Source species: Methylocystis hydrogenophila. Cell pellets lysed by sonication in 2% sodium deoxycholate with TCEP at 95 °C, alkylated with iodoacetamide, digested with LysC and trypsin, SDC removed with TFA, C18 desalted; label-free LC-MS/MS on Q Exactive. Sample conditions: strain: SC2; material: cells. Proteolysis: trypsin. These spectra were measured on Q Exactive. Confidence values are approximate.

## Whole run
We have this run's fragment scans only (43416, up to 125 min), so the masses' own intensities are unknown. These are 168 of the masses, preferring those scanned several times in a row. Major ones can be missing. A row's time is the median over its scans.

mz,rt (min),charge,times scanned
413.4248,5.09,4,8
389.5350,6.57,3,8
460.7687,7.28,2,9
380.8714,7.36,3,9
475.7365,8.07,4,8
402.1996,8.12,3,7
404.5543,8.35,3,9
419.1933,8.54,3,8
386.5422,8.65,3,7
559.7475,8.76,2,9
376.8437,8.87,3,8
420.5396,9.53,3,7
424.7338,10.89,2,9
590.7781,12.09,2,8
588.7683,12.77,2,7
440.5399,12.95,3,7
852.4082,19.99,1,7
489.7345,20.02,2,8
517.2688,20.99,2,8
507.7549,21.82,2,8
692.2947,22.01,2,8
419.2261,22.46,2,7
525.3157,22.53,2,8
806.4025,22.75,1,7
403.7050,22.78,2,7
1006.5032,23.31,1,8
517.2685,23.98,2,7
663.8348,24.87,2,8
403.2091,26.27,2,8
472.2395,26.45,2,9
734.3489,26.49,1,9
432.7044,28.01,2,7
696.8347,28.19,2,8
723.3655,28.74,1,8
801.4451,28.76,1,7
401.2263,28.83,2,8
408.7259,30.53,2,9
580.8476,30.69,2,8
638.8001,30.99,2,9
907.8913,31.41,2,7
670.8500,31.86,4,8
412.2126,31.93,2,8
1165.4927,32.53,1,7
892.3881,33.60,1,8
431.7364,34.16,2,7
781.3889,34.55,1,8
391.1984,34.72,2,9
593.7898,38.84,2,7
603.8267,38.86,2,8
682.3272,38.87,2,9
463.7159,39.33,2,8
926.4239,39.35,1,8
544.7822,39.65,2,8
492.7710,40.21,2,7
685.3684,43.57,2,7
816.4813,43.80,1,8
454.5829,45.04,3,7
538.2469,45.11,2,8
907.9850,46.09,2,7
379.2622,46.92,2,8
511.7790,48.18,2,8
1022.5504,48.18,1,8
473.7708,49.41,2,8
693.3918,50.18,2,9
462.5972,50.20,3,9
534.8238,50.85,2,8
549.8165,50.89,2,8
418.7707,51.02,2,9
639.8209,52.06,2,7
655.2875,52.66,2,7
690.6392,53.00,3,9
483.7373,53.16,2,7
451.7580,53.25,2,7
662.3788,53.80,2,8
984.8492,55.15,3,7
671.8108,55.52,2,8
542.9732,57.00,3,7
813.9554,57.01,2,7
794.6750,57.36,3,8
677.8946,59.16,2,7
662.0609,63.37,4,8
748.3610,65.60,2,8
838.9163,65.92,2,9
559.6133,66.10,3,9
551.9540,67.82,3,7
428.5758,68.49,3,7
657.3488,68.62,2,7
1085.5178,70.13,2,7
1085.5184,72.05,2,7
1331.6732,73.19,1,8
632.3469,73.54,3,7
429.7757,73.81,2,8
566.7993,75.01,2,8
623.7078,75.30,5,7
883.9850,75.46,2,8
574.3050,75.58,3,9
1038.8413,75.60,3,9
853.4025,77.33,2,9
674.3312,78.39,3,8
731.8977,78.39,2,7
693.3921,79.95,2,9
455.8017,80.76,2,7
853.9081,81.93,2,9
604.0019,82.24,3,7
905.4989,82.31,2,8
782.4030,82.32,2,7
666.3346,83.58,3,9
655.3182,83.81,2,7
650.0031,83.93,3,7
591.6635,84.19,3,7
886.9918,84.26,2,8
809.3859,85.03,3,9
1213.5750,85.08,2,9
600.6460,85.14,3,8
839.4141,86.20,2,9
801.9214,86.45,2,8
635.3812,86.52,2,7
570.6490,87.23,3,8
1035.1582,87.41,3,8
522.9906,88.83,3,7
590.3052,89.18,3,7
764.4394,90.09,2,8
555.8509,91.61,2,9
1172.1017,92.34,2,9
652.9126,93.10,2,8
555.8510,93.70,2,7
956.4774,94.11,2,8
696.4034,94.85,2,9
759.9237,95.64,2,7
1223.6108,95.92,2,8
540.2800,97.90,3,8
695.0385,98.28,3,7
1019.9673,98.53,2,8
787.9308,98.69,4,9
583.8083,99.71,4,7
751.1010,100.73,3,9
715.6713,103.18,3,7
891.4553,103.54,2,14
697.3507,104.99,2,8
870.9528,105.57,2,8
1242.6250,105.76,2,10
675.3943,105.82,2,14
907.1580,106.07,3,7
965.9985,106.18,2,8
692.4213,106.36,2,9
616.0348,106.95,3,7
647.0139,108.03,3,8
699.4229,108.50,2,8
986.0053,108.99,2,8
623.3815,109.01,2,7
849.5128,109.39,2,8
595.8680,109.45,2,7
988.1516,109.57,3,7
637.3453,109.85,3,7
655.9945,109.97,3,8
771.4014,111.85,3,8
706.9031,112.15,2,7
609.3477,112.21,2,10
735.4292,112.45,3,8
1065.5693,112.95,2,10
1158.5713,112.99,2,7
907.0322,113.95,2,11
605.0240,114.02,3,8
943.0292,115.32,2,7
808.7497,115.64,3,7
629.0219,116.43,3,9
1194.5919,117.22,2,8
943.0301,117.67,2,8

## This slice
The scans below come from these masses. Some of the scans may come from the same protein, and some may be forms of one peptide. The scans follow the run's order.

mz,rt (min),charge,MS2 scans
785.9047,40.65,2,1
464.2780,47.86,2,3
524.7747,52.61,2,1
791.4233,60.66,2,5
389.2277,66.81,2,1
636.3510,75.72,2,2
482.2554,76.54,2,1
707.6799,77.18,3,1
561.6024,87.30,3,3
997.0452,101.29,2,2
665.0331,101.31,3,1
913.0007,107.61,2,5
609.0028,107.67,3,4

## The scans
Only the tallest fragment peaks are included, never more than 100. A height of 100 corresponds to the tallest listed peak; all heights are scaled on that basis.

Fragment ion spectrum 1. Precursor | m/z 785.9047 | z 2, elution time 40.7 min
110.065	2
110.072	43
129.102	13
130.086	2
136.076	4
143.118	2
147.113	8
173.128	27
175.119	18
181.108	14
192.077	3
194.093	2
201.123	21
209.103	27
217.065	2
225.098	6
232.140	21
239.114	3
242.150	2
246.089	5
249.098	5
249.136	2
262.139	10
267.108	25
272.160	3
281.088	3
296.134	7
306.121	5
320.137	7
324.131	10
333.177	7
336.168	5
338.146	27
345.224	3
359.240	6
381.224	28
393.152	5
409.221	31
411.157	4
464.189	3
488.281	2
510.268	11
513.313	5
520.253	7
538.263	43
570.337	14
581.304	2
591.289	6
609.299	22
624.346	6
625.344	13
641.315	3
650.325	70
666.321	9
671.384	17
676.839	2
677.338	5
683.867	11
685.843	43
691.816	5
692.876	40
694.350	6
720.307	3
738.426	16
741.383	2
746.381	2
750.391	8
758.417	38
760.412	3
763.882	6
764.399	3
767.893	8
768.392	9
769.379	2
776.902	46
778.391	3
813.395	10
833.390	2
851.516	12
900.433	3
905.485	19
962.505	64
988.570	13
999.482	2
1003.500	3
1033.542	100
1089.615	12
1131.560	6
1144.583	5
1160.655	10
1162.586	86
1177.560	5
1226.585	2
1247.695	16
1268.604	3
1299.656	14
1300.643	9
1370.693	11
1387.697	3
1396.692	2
Putative IDs:
- TVAHEAGFSTGPAIGR - 99%
Protein: Aminotransferase class I/II-fold pyridoxal phosphate-dependent enzyme (F7D13_13950, A0ABX6ENQ8, Methylocystis rosea)
Marked peaks: 110.072 [imm(H)]; 173.128 [a2]; 175.119 [y1]; 181.108 [internal AH-CO]; 201.123 [b2]; 209.103 [internal AH]; 232.140 [y2]; 239.114 [internal HE-CO]; 242.150 [internal AIG]; 249.098 [internal HE-H2O]; 267.108 [internal HE]; 272.160 [b3]; 320.137 [internal AHE-H2O]; 338.146 [internal AHE]; 345.224 [y3]; 381.224 [a4]; 409.221 [b4]; 510.268 [a5]; 513.313 [y5]; 520.253 [b5-H2O]; 538.263 [b5]; 570.337 [y6]; 581.304 [a6]; 591.289 [b6-H2O]; 609.299 [b6]; 641.315 [y13-H2O²⁺]; 650.325 [y13²⁺]; 666.321 [b7]; 671.384 [y7]; 676.839 [y14-H2O²⁺]; 677.338 [y14-NH3²⁺]; 685.843 [y14²⁺]; 741.383 [y8-NH3]; 758.417 [y8]; 776.902 [precursor-H2O²⁺]; 813.395 [b8]; 905.485 [y9]; 962.505 [y10]; 1033.542 [y11]; 1144.583 [y12-H2O]; 1162.586 [y12]; 1226.585 [b13]; 1299.656 [y13]; 1370.693 [y14]; 1396.692 [b15]

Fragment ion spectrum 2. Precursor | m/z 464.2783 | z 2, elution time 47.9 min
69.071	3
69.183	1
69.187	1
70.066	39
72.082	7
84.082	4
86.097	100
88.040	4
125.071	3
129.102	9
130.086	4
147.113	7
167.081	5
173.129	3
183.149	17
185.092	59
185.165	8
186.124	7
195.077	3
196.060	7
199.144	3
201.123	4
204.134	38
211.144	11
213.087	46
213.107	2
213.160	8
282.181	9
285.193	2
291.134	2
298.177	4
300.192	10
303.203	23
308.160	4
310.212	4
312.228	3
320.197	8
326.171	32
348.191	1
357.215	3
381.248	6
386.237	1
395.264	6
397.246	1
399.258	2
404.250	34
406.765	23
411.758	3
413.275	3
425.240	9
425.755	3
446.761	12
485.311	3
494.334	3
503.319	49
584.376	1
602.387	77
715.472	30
Putative IDs:
- DPIVVTVGK - 99%
Protein: Biopolymer transporter ExbD (F7D13_11020, A0ABX6EIC1, Methylocystis rosea)
Marked peaks: 70.066 [imm(P)]; 72.082 [imm(V)]; 84.082 [imm(K-NH3)]; 86.097 [imm(L/I)]; 88.040 [a1]; 129.102 [y1-H2O]; 130.086 [y1-NH3]; 147.113 [y1]; 173.129 [internal VT-CO]; 183.149 [internal PI-CO]; 185.092 [a2]; 185.165 [internal IV-CO]; 186.124 [y2-H2O]; 195.077 [b2-H2O]; 199.144 [internal VV]; 201.123 [internal VT]; 204.134 [y2]; 211.144 [internal PI]; 213.087 [b2]; 213.160 [internal IV]; 282.181 [internal VVT-H2O]; 285.193 [y3-H2O]; 298.177 [a3]; 300.192 [internal VVT]; 303.203 [y3]; 308.160 [b3-H2O]; 310.212 [internal PIV]; 312.228 [internal IVV]; 326.171 [b3]; 357.215 [internal VTVG]; 386.237 [y4-H2O]; 397.246 [a4]; 399.258 [internal VVTV]; 404.250 [y4]; 406.765 [y8²⁺]; 413.275 [internal IVVT]; 425.240 [b4]; 485.311 [y5-H2O]; 503.319 [y5]; 584.376 [y6-H2O]; 602.387 [y6]; 715.472 [y7]

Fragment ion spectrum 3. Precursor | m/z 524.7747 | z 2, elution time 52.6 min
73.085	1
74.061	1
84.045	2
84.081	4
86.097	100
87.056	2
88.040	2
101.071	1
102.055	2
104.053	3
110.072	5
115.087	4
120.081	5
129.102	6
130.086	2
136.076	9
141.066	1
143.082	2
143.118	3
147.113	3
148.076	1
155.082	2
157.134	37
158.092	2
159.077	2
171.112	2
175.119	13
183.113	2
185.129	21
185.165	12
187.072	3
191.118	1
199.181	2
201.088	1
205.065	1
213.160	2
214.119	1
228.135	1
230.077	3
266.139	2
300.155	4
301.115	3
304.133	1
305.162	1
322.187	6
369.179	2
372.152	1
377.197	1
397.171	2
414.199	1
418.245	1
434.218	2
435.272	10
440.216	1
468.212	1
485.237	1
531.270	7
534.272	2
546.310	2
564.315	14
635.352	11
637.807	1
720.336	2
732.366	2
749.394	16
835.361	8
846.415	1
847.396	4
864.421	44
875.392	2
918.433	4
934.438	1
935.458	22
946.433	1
Putative IDs:
- LADNAELFR - 99%
Protein: Aminotransferase class I/II-fold pyridoxal phosphate-dependent enzyme (F7D13_13950, A0ABX6ENQ8, Methylocystis rosea)
Marked peaks: 84.045 [imm(E-H2O)]; 86.097 [imm(L/I)]; 87.056 [imm(N)]; 88.040 [imm(D)]; 102.055 [imm(E)]; 120.081 [imm(F)]; 157.134 [a2]; 158.092 [y1-NH3]; 159.077 [internal AD-CO]; 175.119 [y1]; 185.129 [b2]; 187.072 [internal AD]; 201.088 [internal AE]; 230.077 [internal DN]; 300.155 [b3]; 301.115 [internal ADN]; 305.162 [y2-NH3]; 322.187 [y2]; 372.152 [internal ADNA]; 397.171 [b4-NH3]; 414.199 [b4]; 418.245 [y3-NH3]; 435.272 [y3]; 468.212 [b5-NH3]; 485.237 [b5]; 564.315 [y4]; 635.352 [y5]; 732.366 [y6-NH3]; 749.394 [y6]; 846.415 [y7-H2O]; 847.396 [y7-NH3]; 864.421 [y7]; 918.433 [y8-NH3]; 935.458 [y8]

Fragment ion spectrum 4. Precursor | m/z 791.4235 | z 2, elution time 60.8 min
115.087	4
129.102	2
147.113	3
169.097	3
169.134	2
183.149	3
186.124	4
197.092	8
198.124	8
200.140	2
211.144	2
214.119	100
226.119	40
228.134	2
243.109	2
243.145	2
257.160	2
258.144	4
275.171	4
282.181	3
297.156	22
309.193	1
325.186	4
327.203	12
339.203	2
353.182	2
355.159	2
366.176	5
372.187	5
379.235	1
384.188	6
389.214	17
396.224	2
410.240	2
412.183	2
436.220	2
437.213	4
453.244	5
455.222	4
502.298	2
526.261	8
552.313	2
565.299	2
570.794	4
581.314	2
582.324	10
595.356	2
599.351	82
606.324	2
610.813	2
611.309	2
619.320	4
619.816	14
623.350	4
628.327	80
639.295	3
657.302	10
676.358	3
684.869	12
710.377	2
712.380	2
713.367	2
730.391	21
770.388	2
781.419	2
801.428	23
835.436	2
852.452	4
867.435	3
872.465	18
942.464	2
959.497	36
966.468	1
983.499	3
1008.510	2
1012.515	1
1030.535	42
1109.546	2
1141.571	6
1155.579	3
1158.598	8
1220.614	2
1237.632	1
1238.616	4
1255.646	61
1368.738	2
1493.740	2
Putative IDs:
- VNLPQASAAMPINQK - 99%
Protein: Biopolymer transporter ExbD (F7D13_11020, A0ABX6EIC1, Methylocystis rosea)
Marked peaks: 129.102 [y1-H2O]; 147.113 [y1]; 183.149 [internal LP-CO]; 186.124 [a2]; 197.092 [b2-NH3]; 198.124 [internal PQ-CO]; 200.140 [internal NL-CO]; 211.144 [internal LP]; 214.119 [b2]; 226.119 [internal PQ]; 228.134 [internal NL]; 243.109 [internal NQ]; 257.160 [y2-H2O]; 258.144 [y2-NH3]; 275.171 [y2]; 297.156 [internal PQA]; 309.193 [b3-H2O]; 325.186 [internal NLP]; 327.203 [b3]; 339.203 [internal LPQ]; 372.187 [y3-NH3]; 384.188 [internal PQAS]; 389.214 [y3]; 410.240 [internal LPQA]; 453.244 [internal NLPQ]; 455.222 [internal PQASA]; 502.298 [y4]; 526.261 [internal PQASAA]; 552.313 [b5]; 570.794 [y11-H2O²⁺]; 582.324 [y5-NH3]; 595.356 [a6]; 599.351 [y5]; 606.324 [b6-NH3]; 619.320 [y12-H2O²⁺]; 619.816 [y12-NH3²⁺]; 623.350 [b6]; 628.327 [y12²⁺]; 676.358 [y13-NH3²⁺]; 684.869 [y13²⁺]; 710.377 [b7]; 713.367 [y6-NH3]; 730.391 [y6]; 781.419 [b8]; 801.428 [y7]; 835.436 [b9-NH3]; 852.452 [b9]; 872.465 [y8]; 942.464 [y9-NH3]; 959.497 [y9]; 966.468 [b10-NH3]; 983.499 [b10]; 1012.515 [y10-H2O]; 1030.535 [y10]; 1141.571 [y11-NH3]; 1158.598 [y11]; 1237.632 [y12-H2O]; 1238.616 [y12-NH3]; 1255.646 [y12]; 1368.738 [y13]

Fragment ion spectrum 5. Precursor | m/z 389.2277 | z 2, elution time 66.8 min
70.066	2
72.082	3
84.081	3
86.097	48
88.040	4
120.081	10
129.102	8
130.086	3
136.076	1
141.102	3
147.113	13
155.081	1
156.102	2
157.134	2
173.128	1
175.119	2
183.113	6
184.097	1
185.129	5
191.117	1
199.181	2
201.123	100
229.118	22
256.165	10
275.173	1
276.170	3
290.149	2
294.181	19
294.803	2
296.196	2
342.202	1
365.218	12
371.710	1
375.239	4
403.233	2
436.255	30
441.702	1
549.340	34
Putative IDs:
- IDLAAFK - 99%
Protein: EF-hand domain-containing protein (LMG27198_26310, A0A9W6LST5, Methylocystis echinoides)
Marked peaks: 84.081 [imm(K-NH3)]; 86.097 [imm(L/I)]; 88.040 [imm(D)]; 120.081 [imm(F)]; 129.102 [y1-H2O]; 130.086 [y1-NH3]; 147.113 [y1]; 157.134 [internal LA-CO]; 185.129 [internal LA]; 201.123 [a2]; 229.118 [b2]; 256.165 [internal LAA]; 275.173 [y5²⁺]; 276.170 [y2-H2O]; 290.149 [internal AAF]; 294.181 [y2]; 342.202 [b3]; 365.218 [y3]; 403.233 [internal LAAF]; 436.255 [y4]; 549.340 [y5]

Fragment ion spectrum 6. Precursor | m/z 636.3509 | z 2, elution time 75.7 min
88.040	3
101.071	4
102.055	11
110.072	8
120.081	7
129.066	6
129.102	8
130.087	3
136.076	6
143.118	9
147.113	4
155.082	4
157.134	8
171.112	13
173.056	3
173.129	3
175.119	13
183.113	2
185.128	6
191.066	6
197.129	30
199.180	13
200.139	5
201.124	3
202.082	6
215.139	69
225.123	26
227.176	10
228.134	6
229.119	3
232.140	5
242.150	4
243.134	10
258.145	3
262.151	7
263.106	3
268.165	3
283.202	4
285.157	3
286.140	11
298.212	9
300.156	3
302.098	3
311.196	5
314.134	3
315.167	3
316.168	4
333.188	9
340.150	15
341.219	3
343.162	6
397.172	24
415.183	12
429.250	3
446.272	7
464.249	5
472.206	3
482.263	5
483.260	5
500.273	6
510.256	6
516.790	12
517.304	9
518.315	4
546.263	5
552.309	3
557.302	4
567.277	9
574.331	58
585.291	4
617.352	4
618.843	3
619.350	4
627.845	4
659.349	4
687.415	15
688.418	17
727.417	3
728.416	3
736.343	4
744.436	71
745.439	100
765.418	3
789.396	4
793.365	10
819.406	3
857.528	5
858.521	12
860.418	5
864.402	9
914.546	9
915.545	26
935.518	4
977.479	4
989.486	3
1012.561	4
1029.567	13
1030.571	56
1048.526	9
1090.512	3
Putative IDs:
- EIDGLGIGALASR - 99%
Protein: Aminotransferase class I/II-fold pyridoxal phosphate-dependent enzyme (F7D13_13950, A0ABX6ENQ8, Methylocystis rosea)
Marked peaks: 88.040 [imm(D)]; 101.071 [internal GA-CO]; 102.055 [a1]; 129.066 [internal GA]; 143.118 [internal GL-CO]; 157.134 [internal AL-CO]; 171.112 [internal GL]; 173.056 [internal DG]; 175.119 [y1]; 185.128 [internal AL]; 201.124 [internal ID-CO]; 215.139 [a2]; 225.123 [b2-H2O]; 228.134 [internal GLG]; 229.119 [internal ID]; 242.150 [internal IGA]; 243.134 [b2]; 262.151 [y2]; 286.140 [internal IDG]; 333.188 [y3]; 340.150 [b3-H2O]; 341.219 [internal GLGI]; 343.162 [internal DGLG]; 397.172 [b4-H2O]; 415.183 [b4]; 429.250 [y4-NH3]; 446.272 [y4]; 510.256 [b5-H2O]; 517.304 [y5]; 557.302 [y6-NH3]; 567.277 [b6-H2O]; 574.331 [y6]; 585.291 [b6]; 627.845 [precursor-NH3²⁺]; 687.415 [y7]; 744.436 [y8]; 857.528 [y9]; 914.546 [y10]; 1029.567 [y11]

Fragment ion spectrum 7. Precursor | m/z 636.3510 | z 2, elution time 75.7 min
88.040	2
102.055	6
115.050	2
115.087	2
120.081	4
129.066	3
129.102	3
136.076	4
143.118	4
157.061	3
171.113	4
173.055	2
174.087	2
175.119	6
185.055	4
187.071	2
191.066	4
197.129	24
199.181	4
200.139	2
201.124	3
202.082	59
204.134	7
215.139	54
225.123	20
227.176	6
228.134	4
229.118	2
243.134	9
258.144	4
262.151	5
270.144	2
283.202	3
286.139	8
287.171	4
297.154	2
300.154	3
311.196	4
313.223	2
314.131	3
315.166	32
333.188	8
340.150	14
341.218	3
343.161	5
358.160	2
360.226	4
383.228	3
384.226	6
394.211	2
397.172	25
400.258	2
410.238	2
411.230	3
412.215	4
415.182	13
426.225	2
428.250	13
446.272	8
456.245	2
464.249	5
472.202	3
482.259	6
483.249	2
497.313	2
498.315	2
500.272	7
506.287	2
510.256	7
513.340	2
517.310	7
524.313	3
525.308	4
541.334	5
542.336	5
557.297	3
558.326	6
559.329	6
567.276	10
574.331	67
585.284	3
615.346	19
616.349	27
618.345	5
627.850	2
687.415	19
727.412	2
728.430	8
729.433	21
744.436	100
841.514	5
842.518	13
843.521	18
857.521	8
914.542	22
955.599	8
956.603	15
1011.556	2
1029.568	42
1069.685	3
Same precursor as scan 6 and at about the same time. The peaks in common include scan 6's y4, y5, y6, y7, y8, y9, y10 and y11.
Putative IDs:
- EIDGLGIGALASR - 99%
Protein: Aminotransferase class I/II-fold pyridoxal phosphate-dependent enzyme (F7D13_13950, A0ABX6ENQ8, Methylocystis rosea)
Marked peaks: 88.040 [imm(D)]; 102.055 [a1]; 129.066 [internal GA]; 143.118 [internal GL-CO]; 171.113 [internal GL]; 173.055 [internal DG]; 175.119 [y1]; 201.124 [internal ID-CO]; 215.139 [a2]; 225.123 [b2-H2O]; 228.134 [internal GLG]; 229.118 [internal ID]; 243.134 [b2]; 262.151 [y2]; 286.139 [internal IDG]; 333.188 [y3]; 340.150 [b3-H2O]; 341.218 [internal GLGI]; 343.161 [internal DGLG]; 358.160 [b3]; 397.172 [b4-H2O]; 415.182 [b4]; 446.272 [y4]; 506.287 [y11-H2O²⁺]; 510.256 [b5-H2O]; 517.310 [y5]; 557.297 [a6]; 567.276 [b6-H2O]; 574.331 [y6]; 585.284 [b6]; 687.415 [y7]; 727.412 [y8-NH3]; 744.436 [y8]; 857.521 [y9]; 914.542 [y10]; 1011.556 [y11-H2O]; 1029.568 [y11]
Probable second peptide in the scan: SNILLIGPTGVGK (2+), giving 202.082 [b2]; 204.134 [y2]; 315.166 [b3]; 360.226 [y4]; 428.250 [b4]; 541.334 [b5]; 558.326 [y6]; 615.346 [y7]; 728.430 [y8]; 841.514 [y9]

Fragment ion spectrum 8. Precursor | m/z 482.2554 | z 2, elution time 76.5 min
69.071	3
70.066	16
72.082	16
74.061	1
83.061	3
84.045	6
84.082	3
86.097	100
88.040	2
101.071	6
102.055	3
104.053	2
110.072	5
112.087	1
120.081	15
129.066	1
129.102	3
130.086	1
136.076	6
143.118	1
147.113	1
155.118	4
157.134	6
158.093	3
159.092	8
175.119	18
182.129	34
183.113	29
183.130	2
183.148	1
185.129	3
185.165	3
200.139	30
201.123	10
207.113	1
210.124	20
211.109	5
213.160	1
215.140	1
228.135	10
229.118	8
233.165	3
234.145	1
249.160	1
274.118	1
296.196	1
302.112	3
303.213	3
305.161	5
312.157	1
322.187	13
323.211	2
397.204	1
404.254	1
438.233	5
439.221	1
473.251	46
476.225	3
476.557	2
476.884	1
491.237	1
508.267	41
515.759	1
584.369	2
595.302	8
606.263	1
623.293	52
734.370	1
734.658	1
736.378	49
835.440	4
Putative IDs:
- QVIDWFR - 99%
Protein: Aminotransferase class I/II-fold pyridoxal phosphate-dependent enzyme (F7D13_13950, A0ABX6ENQ8, Methylocystis rosea)
Marked peaks: 72.082 [imm(V)]; 84.045 [imm(Q-NH3)]; 86.097 [imm(L/I)]; 88.040 [imm(D)]; 101.071 [a1]; 112.087 [imm(R-NH3)]; 120.081 [imm(F)]; 158.093 [y1-NH3]; 159.092 [imm(W)]; 175.119 [y1]; 185.165 [internal VI-CO]; 200.139 [a2]; 201.123 [internal ID-CO]; 210.124 [b2-H2O]; 211.109 [b2-NH3]; 213.160 [internal VI]; 228.135 [b2]; 229.118 [internal ID]; 274.118 [internal DW-CO]; 302.112 [internal DW]; 305.161 [y2-NH3]; 322.187 [y2]; 323.211 [b3-H2O]; 438.233 [b4-H2O]; 439.221 [b4-NH3]; 473.251 [precursor-H2O²⁺]; 491.237 [y3-NH3]; 508.267 [y3]; 606.263 [y4-NH3]; 623.293 [y4]; 736.378 [y5]; 835.440 [y6]

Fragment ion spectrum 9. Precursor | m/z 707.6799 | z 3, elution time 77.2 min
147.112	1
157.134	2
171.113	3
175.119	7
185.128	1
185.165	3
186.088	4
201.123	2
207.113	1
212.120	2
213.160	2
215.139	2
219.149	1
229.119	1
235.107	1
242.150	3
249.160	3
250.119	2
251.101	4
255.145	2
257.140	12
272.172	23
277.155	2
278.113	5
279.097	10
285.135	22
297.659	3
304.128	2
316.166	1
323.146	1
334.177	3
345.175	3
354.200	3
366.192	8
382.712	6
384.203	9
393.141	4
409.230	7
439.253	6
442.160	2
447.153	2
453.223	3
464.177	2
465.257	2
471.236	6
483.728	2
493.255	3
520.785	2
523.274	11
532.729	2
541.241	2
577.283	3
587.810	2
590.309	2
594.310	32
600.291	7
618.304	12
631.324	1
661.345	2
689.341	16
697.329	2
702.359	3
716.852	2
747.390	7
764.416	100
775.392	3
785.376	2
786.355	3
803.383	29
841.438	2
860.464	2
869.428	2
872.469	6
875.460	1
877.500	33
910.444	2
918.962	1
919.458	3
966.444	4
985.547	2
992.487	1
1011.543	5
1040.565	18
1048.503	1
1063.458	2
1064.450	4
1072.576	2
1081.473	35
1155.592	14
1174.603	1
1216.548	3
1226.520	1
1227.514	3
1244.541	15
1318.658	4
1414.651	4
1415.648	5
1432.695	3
Putative IDs:
- HFVSFANYDYLGLANHPR - 99%
Protein: Aminotransferase class I/II-fold pyridoxal phosphate-dependent enzyme (F7D13_13950, A0ABX6ENQ8, Methylocystis rosea)
Marked peaks: 157.134 [internal LA-CO]; 171.113 [internal LG]; 175.119 [y1]; 185.128 [internal LA]; 186.088 [internal AN]; 207.113 [internal SF-CO]; 235.107 [internal SF]; 242.150 [internal GLA]; 249.160 [internal YL-CO]; 250.119 [internal NY-CO]; 251.101 [internal YD-CO]; 255.145 [y2-NH3]; 257.140 [a2]; 272.172 [y2]; 277.155 [internal YL]; 278.113 [internal NY]; 279.097 [internal YD]; 285.135 [b2]; 297.659 [y5²⁺]; 316.166 [internal FVS-H2O]; 323.146 [internal ANH]; 334.177 [internal FVS]; 345.175 [b6²⁺]; 354.200 [y6²⁺]; 366.192 [b3-H2O]; 382.712 [y7²⁺]; 384.203 [b3]; 393.141 [internal NYD]; 409.230 [y3]; 439.253 [y8²⁺]; 442.160 [internal YDY]; 453.223 [b4-H2O]; 464.177 [internal ANYD]; 471.236 [b4]; 483.728 [b8²⁺]; 520.785 [y9²⁺]; 523.274 [y4]; 532.729 [b9-NH3²⁺]; 541.241 [b9²⁺]; 577.283 [y5-NH3]; 590.309 [a5]; 594.310 [y5]; 600.291 [b5-H2O]; 618.304 [b5]; 661.345 [a6]; 689.341 [b6]; 716.852 [y12²⁺]; 747.390 [y7-NH3]; 764.416 [y7]; 775.392 [a7]; 785.376 [b7-H2O]; 786.355 [b7-NH3]; 803.383 [b7]; 869.428 [y15²⁺]; 877.500 [y8]; 910.444 [y16-NH3²⁺]; 918.962 [y16²⁺]; 966.444 [b8]; 992.487 [y17²⁺]; 1040.565 [y9]; 1063.458 [b9-H2O]; 1064.450 [b9-NH3]; 1081.473 [b9]; 1155.592 [y10]; 1216.548 [a10]; 1226.520 [b10-H2O]; 1227.514 [b10-NH3]; 1244.541 [b10]; 1318.658 [y11]; 1414.651 [b12]; 1415.648 [b12 M+1]; 1432.695 [y12]

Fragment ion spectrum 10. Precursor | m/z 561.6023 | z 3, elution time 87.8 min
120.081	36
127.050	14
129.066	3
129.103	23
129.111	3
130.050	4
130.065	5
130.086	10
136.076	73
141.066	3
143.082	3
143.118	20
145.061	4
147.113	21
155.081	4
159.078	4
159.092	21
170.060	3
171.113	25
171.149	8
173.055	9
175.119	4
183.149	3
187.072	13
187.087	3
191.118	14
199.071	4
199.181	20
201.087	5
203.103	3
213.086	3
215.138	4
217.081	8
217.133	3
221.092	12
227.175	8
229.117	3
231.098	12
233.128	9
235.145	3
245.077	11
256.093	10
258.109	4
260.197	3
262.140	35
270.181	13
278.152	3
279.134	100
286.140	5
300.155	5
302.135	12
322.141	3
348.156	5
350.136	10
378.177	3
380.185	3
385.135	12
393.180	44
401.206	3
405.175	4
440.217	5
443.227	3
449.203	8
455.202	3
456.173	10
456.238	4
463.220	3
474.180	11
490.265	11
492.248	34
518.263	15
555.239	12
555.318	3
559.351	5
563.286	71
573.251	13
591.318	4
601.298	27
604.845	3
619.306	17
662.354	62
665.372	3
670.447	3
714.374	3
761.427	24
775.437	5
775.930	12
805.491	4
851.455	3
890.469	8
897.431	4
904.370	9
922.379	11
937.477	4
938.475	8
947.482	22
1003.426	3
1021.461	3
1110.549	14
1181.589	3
Putative IDs:
- GDTEAVYGEVVAVMDK - 99%
Protein: Biopolymer transporter ExbD (F7D13_11020, A0ABX6EIC1, Methylocystis rosea)
Marked peaks: 129.103 [y1-H2O]; 130.086 [y1-NH3]; 136.076 [imm(Y)]; 143.118 [internal AV-CO]; 145.061 [a2]; 147.113 [y1]; 159.078 [internal GE-CO]; 171.113 [internal AV]; 173.055 [b2]; 187.072 [internal GE]; 199.071 [internal DT-H2O]; 201.087 [internal EA]; 203.103 [internal TE-CO]; 213.086 [internal TE-H2O]; 217.081 [internal DT]; 221.092 [internal YG]; 229.117 [internal EV]; 231.098 [internal TE]; 256.093 [b3-H2O]; 262.140 [y2]; 270.181 [internal VVA]; 286.140 [internal GEV]; 300.155 [internal EAV]; 302.135 [internal TEA]; 350.136 [internal YGE]; 385.135 [b4-H2O]; 393.180 [y3]; 401.206 [internal TEAV]; 449.203 [internal VYGE]; 456.173 [b5-H2O]; 463.220 [internal EAVY]; 474.180 [b5]; 492.248 [y4]; 555.239 [b6-H2O]; 563.286 [y5]; 573.251 [b6]; 662.354 [y6]; 761.427 [y7]; 890.469 [y8]; 904.370 [b9-H2O]; 922.379 [b9]; 947.482 [y9]; 1110.549 [y10]

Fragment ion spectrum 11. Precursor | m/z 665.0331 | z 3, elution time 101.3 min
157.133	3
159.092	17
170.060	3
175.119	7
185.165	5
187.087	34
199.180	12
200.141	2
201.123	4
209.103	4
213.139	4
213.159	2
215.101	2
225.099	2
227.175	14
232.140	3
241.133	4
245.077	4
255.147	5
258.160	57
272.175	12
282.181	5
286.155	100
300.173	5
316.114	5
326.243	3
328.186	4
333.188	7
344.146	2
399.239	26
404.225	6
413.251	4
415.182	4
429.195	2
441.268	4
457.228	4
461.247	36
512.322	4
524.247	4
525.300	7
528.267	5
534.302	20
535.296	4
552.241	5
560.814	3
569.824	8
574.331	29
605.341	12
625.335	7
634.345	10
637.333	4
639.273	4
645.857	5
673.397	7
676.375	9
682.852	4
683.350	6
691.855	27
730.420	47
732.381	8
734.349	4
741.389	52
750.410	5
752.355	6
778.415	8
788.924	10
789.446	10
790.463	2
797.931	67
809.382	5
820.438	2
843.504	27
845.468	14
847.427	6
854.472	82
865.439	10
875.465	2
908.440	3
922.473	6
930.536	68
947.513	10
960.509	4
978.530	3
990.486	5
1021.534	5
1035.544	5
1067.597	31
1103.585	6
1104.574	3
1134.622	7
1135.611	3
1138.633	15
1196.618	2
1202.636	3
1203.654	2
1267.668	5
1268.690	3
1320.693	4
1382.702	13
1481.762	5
Putative IDs:
- VWLLVDEAHSLGVLGATGR - 99%
Protein: Aminotransferase class I/II-fold pyridoxal phosphate-dependent enzyme (F7D13_13950, A0ABX6ENQ8, Methylocystis rosea)
Marked peaks: 159.092 [imm(W)]; 175.119 [y1]; 185.165 [internal LV-CO]; 199.180 [internal LL-CO]; 201.123 [internal SL]; 209.103 [internal AH]; 213.159 [internal LV]; 215.101 [internal VD]; 225.099 [internal HS]; 227.175 [internal LL]; 232.140 [y2]; 245.077 [internal DE]; 258.160 [a2]; 272.175 [internal WL-CO]; 286.155 [b2]; 300.173 [internal WL]; 316.114 [internal DEA]; 326.243 [internal LLV]; 328.186 [internal LVD]; 333.188 [y3]; 344.146 [internal VDE]; 399.239 [b3]; 404.225 [y4]; 413.251 [y9-H2O²⁺]; 415.182 [internal VDEA]; 441.268 [internal LLVD]; 457.228 [internal LVDE]; 461.247 [y5]; 512.322 [b4]; 525.300 [y11-H2O²⁺]; 534.302 [y11²⁺]; 560.814 [y12-H2O²⁺]; 569.824 [y12²⁺]; 574.331 [y6]; 625.335 [y13-H2O²⁺]; 634.345 [y13²⁺]; 673.397 [y7]; 682.852 [y14-H2O²⁺]; 683.350 [y14-H2O²⁺ M+1]; 691.855 [y14²⁺]; 730.420 [y8]; 732.381 [y15-H2O²⁺]; 741.389 [y15²⁺]; 788.924 [y16-H2O²⁺]; 797.931 [y16²⁺]; 843.504 [y9]; 845.468 [y17-H2O²⁺]; 854.472 [y17²⁺]; 930.536 [y10]; 947.513 [y18²⁺]; 1067.597 [y11]; 1138.633 [y12]; 1267.668 [y13]; 1320.693 [b12]; 1382.702 [y14]; 1481.762 [y15]

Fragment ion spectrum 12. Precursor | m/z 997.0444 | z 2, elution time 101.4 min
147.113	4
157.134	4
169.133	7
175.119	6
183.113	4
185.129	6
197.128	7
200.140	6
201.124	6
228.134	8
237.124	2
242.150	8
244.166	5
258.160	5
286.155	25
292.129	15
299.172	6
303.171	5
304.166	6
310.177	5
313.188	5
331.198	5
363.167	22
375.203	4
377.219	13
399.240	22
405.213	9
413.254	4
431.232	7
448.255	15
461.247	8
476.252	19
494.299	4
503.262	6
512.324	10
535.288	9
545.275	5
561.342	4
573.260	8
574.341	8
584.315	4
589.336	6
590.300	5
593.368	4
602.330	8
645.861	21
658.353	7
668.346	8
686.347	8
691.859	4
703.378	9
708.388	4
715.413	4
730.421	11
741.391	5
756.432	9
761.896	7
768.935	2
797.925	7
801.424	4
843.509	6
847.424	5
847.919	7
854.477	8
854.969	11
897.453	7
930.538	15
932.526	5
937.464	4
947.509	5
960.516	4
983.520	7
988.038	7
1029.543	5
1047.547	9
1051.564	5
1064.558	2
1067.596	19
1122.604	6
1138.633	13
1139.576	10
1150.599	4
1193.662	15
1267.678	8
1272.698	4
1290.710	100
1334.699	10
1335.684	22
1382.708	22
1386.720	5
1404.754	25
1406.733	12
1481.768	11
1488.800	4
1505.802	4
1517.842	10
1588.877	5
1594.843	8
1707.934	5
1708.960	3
The same neutral mass as scan 11, in a different charge state and at about the same time. The peaks in common include scan 11's y13, y14, y14²⁺, y15, y15²⁺, y16²⁺, y17²⁺ and y18²⁺.
Putative IDs:
- VWLLVDEAHSLGVLGATGR - 99%
Protein: Aminotransferase class I/II-fold pyridoxal phosphate-dependent enzyme (F7D13_13950, A0ABX6ENQ8, Methylocystis rosea)
Marked peaks: 175.119 [y1]; 242.150 [internal LGA]; 258.160 [a2]; 286.155 [b2]; 399.240 [b3]; 413.254 [y9-H2O²⁺]; 461.247 [y5]; 512.324 [b4]; 574.341 [y6]; 691.859 [y14²⁺]; 730.421 [y8]; 741.391 [y15²⁺]; 797.925 [y16²⁺]; 843.509 [y9]; 854.477 [y17²⁺]; 930.538 [y10]; 947.509 [y18²⁺]; 988.038 [precursor-H2O²⁺]; 1067.596 [y11]; 1138.633 [y12]; 1150.599 [b10]; 1267.678 [y13]; 1382.708 [y14]; 1481.768 [y15]; 1594.843 [y16]; 1707.934 [y17]

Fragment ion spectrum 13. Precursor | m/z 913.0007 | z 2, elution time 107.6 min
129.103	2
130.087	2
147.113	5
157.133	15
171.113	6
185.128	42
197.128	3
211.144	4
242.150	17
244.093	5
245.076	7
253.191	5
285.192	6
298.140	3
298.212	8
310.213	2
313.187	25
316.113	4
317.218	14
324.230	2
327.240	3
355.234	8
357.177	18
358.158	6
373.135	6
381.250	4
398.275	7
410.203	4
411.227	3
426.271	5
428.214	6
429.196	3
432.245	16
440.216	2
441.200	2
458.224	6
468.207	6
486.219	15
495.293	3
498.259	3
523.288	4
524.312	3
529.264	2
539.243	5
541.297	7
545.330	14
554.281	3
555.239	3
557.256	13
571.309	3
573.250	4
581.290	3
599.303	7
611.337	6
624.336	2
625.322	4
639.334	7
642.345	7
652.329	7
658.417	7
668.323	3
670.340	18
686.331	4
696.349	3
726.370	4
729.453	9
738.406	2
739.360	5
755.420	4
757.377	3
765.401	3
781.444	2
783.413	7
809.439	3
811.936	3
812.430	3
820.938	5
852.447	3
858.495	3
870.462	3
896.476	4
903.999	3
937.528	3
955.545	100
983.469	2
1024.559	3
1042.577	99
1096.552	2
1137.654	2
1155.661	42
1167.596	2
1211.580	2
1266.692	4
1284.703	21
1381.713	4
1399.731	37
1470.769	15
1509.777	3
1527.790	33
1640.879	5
Putative IDs:
- IALGADELSPEALIDGIK - 99%
Protein: Biopolymer transporter ExbD (F7D13_11020, A0ABX6EIC1, Methylocystis rosea)
Marked peaks: 129.103 [y1-H2O]; 130.087 [y1-NH3]; 147.113 [y1]; 157.133 [a2]; 171.113 [internal LG]; 185.128 [b2]; 242.150 [internal ALG]; 244.093 [internal GAD]; 245.076 [internal DE]; 298.140 [internal PEA]; 298.212 [b3]; 313.187 [internal ALGA]; 316.113 [internal ADE]; 317.218 [y3]; 327.240 [a4]; 355.234 [b4]; 357.177 [internal LGAD]; 358.158 [internal DEL]; 373.135 [internal GADE]; 398.275 [a5]; 426.271 [b5]; 429.196 [internal ADEL]; 432.245 [y4]; 523.288 [b6-H2O]; 541.297 [b6]; 545.330 [y5]; 639.334 [internal PEALID]; 642.345 [a7]; 652.329 [b7-H2O]; 658.417 [y6]; 670.340 [b7]; 729.453 [y7]; 811.936 [y16-H2O²⁺]; 812.430 [y16-NH3²⁺]; 820.938 [y16²⁺]; 852.447 [b9-H2O]; 858.495 [y8]; 870.462 [b9]; 903.999 [precursor-H2O²⁺]; 937.528 [y9-H2O]; 955.545 [y9]; 1024.559 [y10-H2O]; 1042.577 [y10]; 1096.552 [b11]; 1137.654 [y11-H2O]; 1155.661 [y11]; 1167.596 [b12]; 1266.692 [y12-H2O]; 1284.703 [y12]; 1381.713 [y13-H2O]; 1399.731 [y13]; 1470.769 [y14]; 1509.777 [y15-H2O]; 1527.790 [y15]; 1640.879 [y16]

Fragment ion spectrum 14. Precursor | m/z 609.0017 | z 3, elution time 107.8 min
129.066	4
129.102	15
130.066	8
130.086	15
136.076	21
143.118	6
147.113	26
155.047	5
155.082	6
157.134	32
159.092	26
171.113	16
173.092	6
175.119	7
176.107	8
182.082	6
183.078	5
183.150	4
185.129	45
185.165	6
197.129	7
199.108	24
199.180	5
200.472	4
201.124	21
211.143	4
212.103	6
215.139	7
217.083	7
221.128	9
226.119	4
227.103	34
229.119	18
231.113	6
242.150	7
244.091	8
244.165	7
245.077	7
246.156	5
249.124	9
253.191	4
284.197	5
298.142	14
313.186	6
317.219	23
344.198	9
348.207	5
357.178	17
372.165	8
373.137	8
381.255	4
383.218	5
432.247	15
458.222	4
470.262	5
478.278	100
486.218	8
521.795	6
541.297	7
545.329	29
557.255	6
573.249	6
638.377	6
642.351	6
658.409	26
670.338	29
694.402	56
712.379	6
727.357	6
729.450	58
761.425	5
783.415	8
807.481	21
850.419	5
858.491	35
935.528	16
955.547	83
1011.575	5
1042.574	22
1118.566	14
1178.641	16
The same neutral mass as scan 13, at another charge and at about the same time. Shared peaks include scan 13's y3, y4, y5, y6, y7, y8, y9 and y10.
Putative IDs:
- IALGADELSPEALIDGIK - 99%
Protein: Biopolymer transporter ExbD (F7D13_11020, A0ABX6EIC1, Methylocystis rosea)
Marked peaks: 129.066 [internal GA]; 129.102 [y1-H2O]; 130.086 [y1-NH3]; 143.118 [internal LG-CO]; 147.113 [y1]; 157.134 [a2]; 171.113 [internal LG]; 185.129 [b2]; 199.108 [internal PE-CO]; 201.124 [internal LS]; 217.083 [internal DE-CO]; 227.103 [internal PE]; 229.119 [internal ID]; 242.150 [internal ALG]; 244.091 [internal GAD]; 245.077 [internal DE]; 298.142 [internal PEA]; 313.186 [internal ALGA]; 317.219 [y3]; 357.178 [internal LGAD]; 373.137 [internal GADE]; 432.247 [y4]; 478.278 [y9²⁺]; 521.795 [y10²⁺]; 541.297 [b6]; 545.329 [y5]; 658.409 [y6]; 670.338 [b7]; 729.450 [y7]; 783.415 [b8]; 858.491 [y8]; 955.547 [y9]; 1042.574 [y10]

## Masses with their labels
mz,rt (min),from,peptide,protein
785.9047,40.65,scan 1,TVAHEAGFSTGPAIGR,Aminotransferase class I/II-fold pyridoxal phosphate-dependent enzyme (A0ABX6ENQ8)
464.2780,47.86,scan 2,DPIVVTVGK,Biopolymer transporter ExbD (A0ABX6EIC1)
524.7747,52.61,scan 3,LADNAELFR,Aminotransferase class I/II-fold pyridoxal phosphate-dependent enzyme (A0ABX6ENQ8)
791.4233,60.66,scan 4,VNLPQASAAMPINQK,Biopolymer transporter ExbD (A0ABX6EIC1)
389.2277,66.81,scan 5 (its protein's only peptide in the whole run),IDLAAFK,EF-hand domain-containing protein (A0A9W6LST5) (rests on one peptide)
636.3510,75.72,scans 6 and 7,EIDGLGIGALASR,Aminotransferase class I/II-fold pyridoxal phosphate-dependent enzyme (A0ABX6ENQ8)
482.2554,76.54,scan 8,QVIDWFR,Aminotransferase class I/II-fold pyridoxal phosphate-dependent enzyme (A0ABX6ENQ8)
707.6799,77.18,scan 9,HFVSFANYDYLGLANHPR,Aminotransferase class I/II-fold pyridoxal phosphate-dependent enzyme (A0ABX6ENQ8)
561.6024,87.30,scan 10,GDTEAVYGEVVAVMDK,Biopolymer transporter ExbD (A0ABX6EIC1)
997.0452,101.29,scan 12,VWLLVDEAHSLGVLGATGR,Aminotransferase class I/II-fold pyridoxal phosphate-dependent enzyme (A0ABX6ENQ8)
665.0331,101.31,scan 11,VWLLVDEAHSLGVLGATGR,Aminotransferase class I/II-fold pyridoxal phosphate-dependent enzyme (A0ABX6ENQ8)
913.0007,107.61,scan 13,IALGADELSPEALIDGIK,Biopolymer transporter ExbD (A0ABX6EIC1)
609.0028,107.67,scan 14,IALGADELSPEALIDGIK,Biopolymer transporter ExbD (A0ABX6EIC1)

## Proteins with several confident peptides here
- Scans 1, 3, 6, 7, 8, 9, 11 and 12: 6 peptides of Aminotransferase class I/II-fold pyridoxal phosphate-dependent enzyme (F7D13_13950, A0ABX6ENQ8, Methylocystis rosea). These scans cover residues 46-63, 71-83, 208-226, 262-268 and 305-329 of its 412 residues.
- Scans 2, 4, 10, 13 and 14: 4 peptides of Biopolymer transporter ExbD (F7D13_11020, A0ABX6EIC1, Methylocystis rosea). These scans cover residues 51-74, 78-95 and 110-125 of its 175 residues.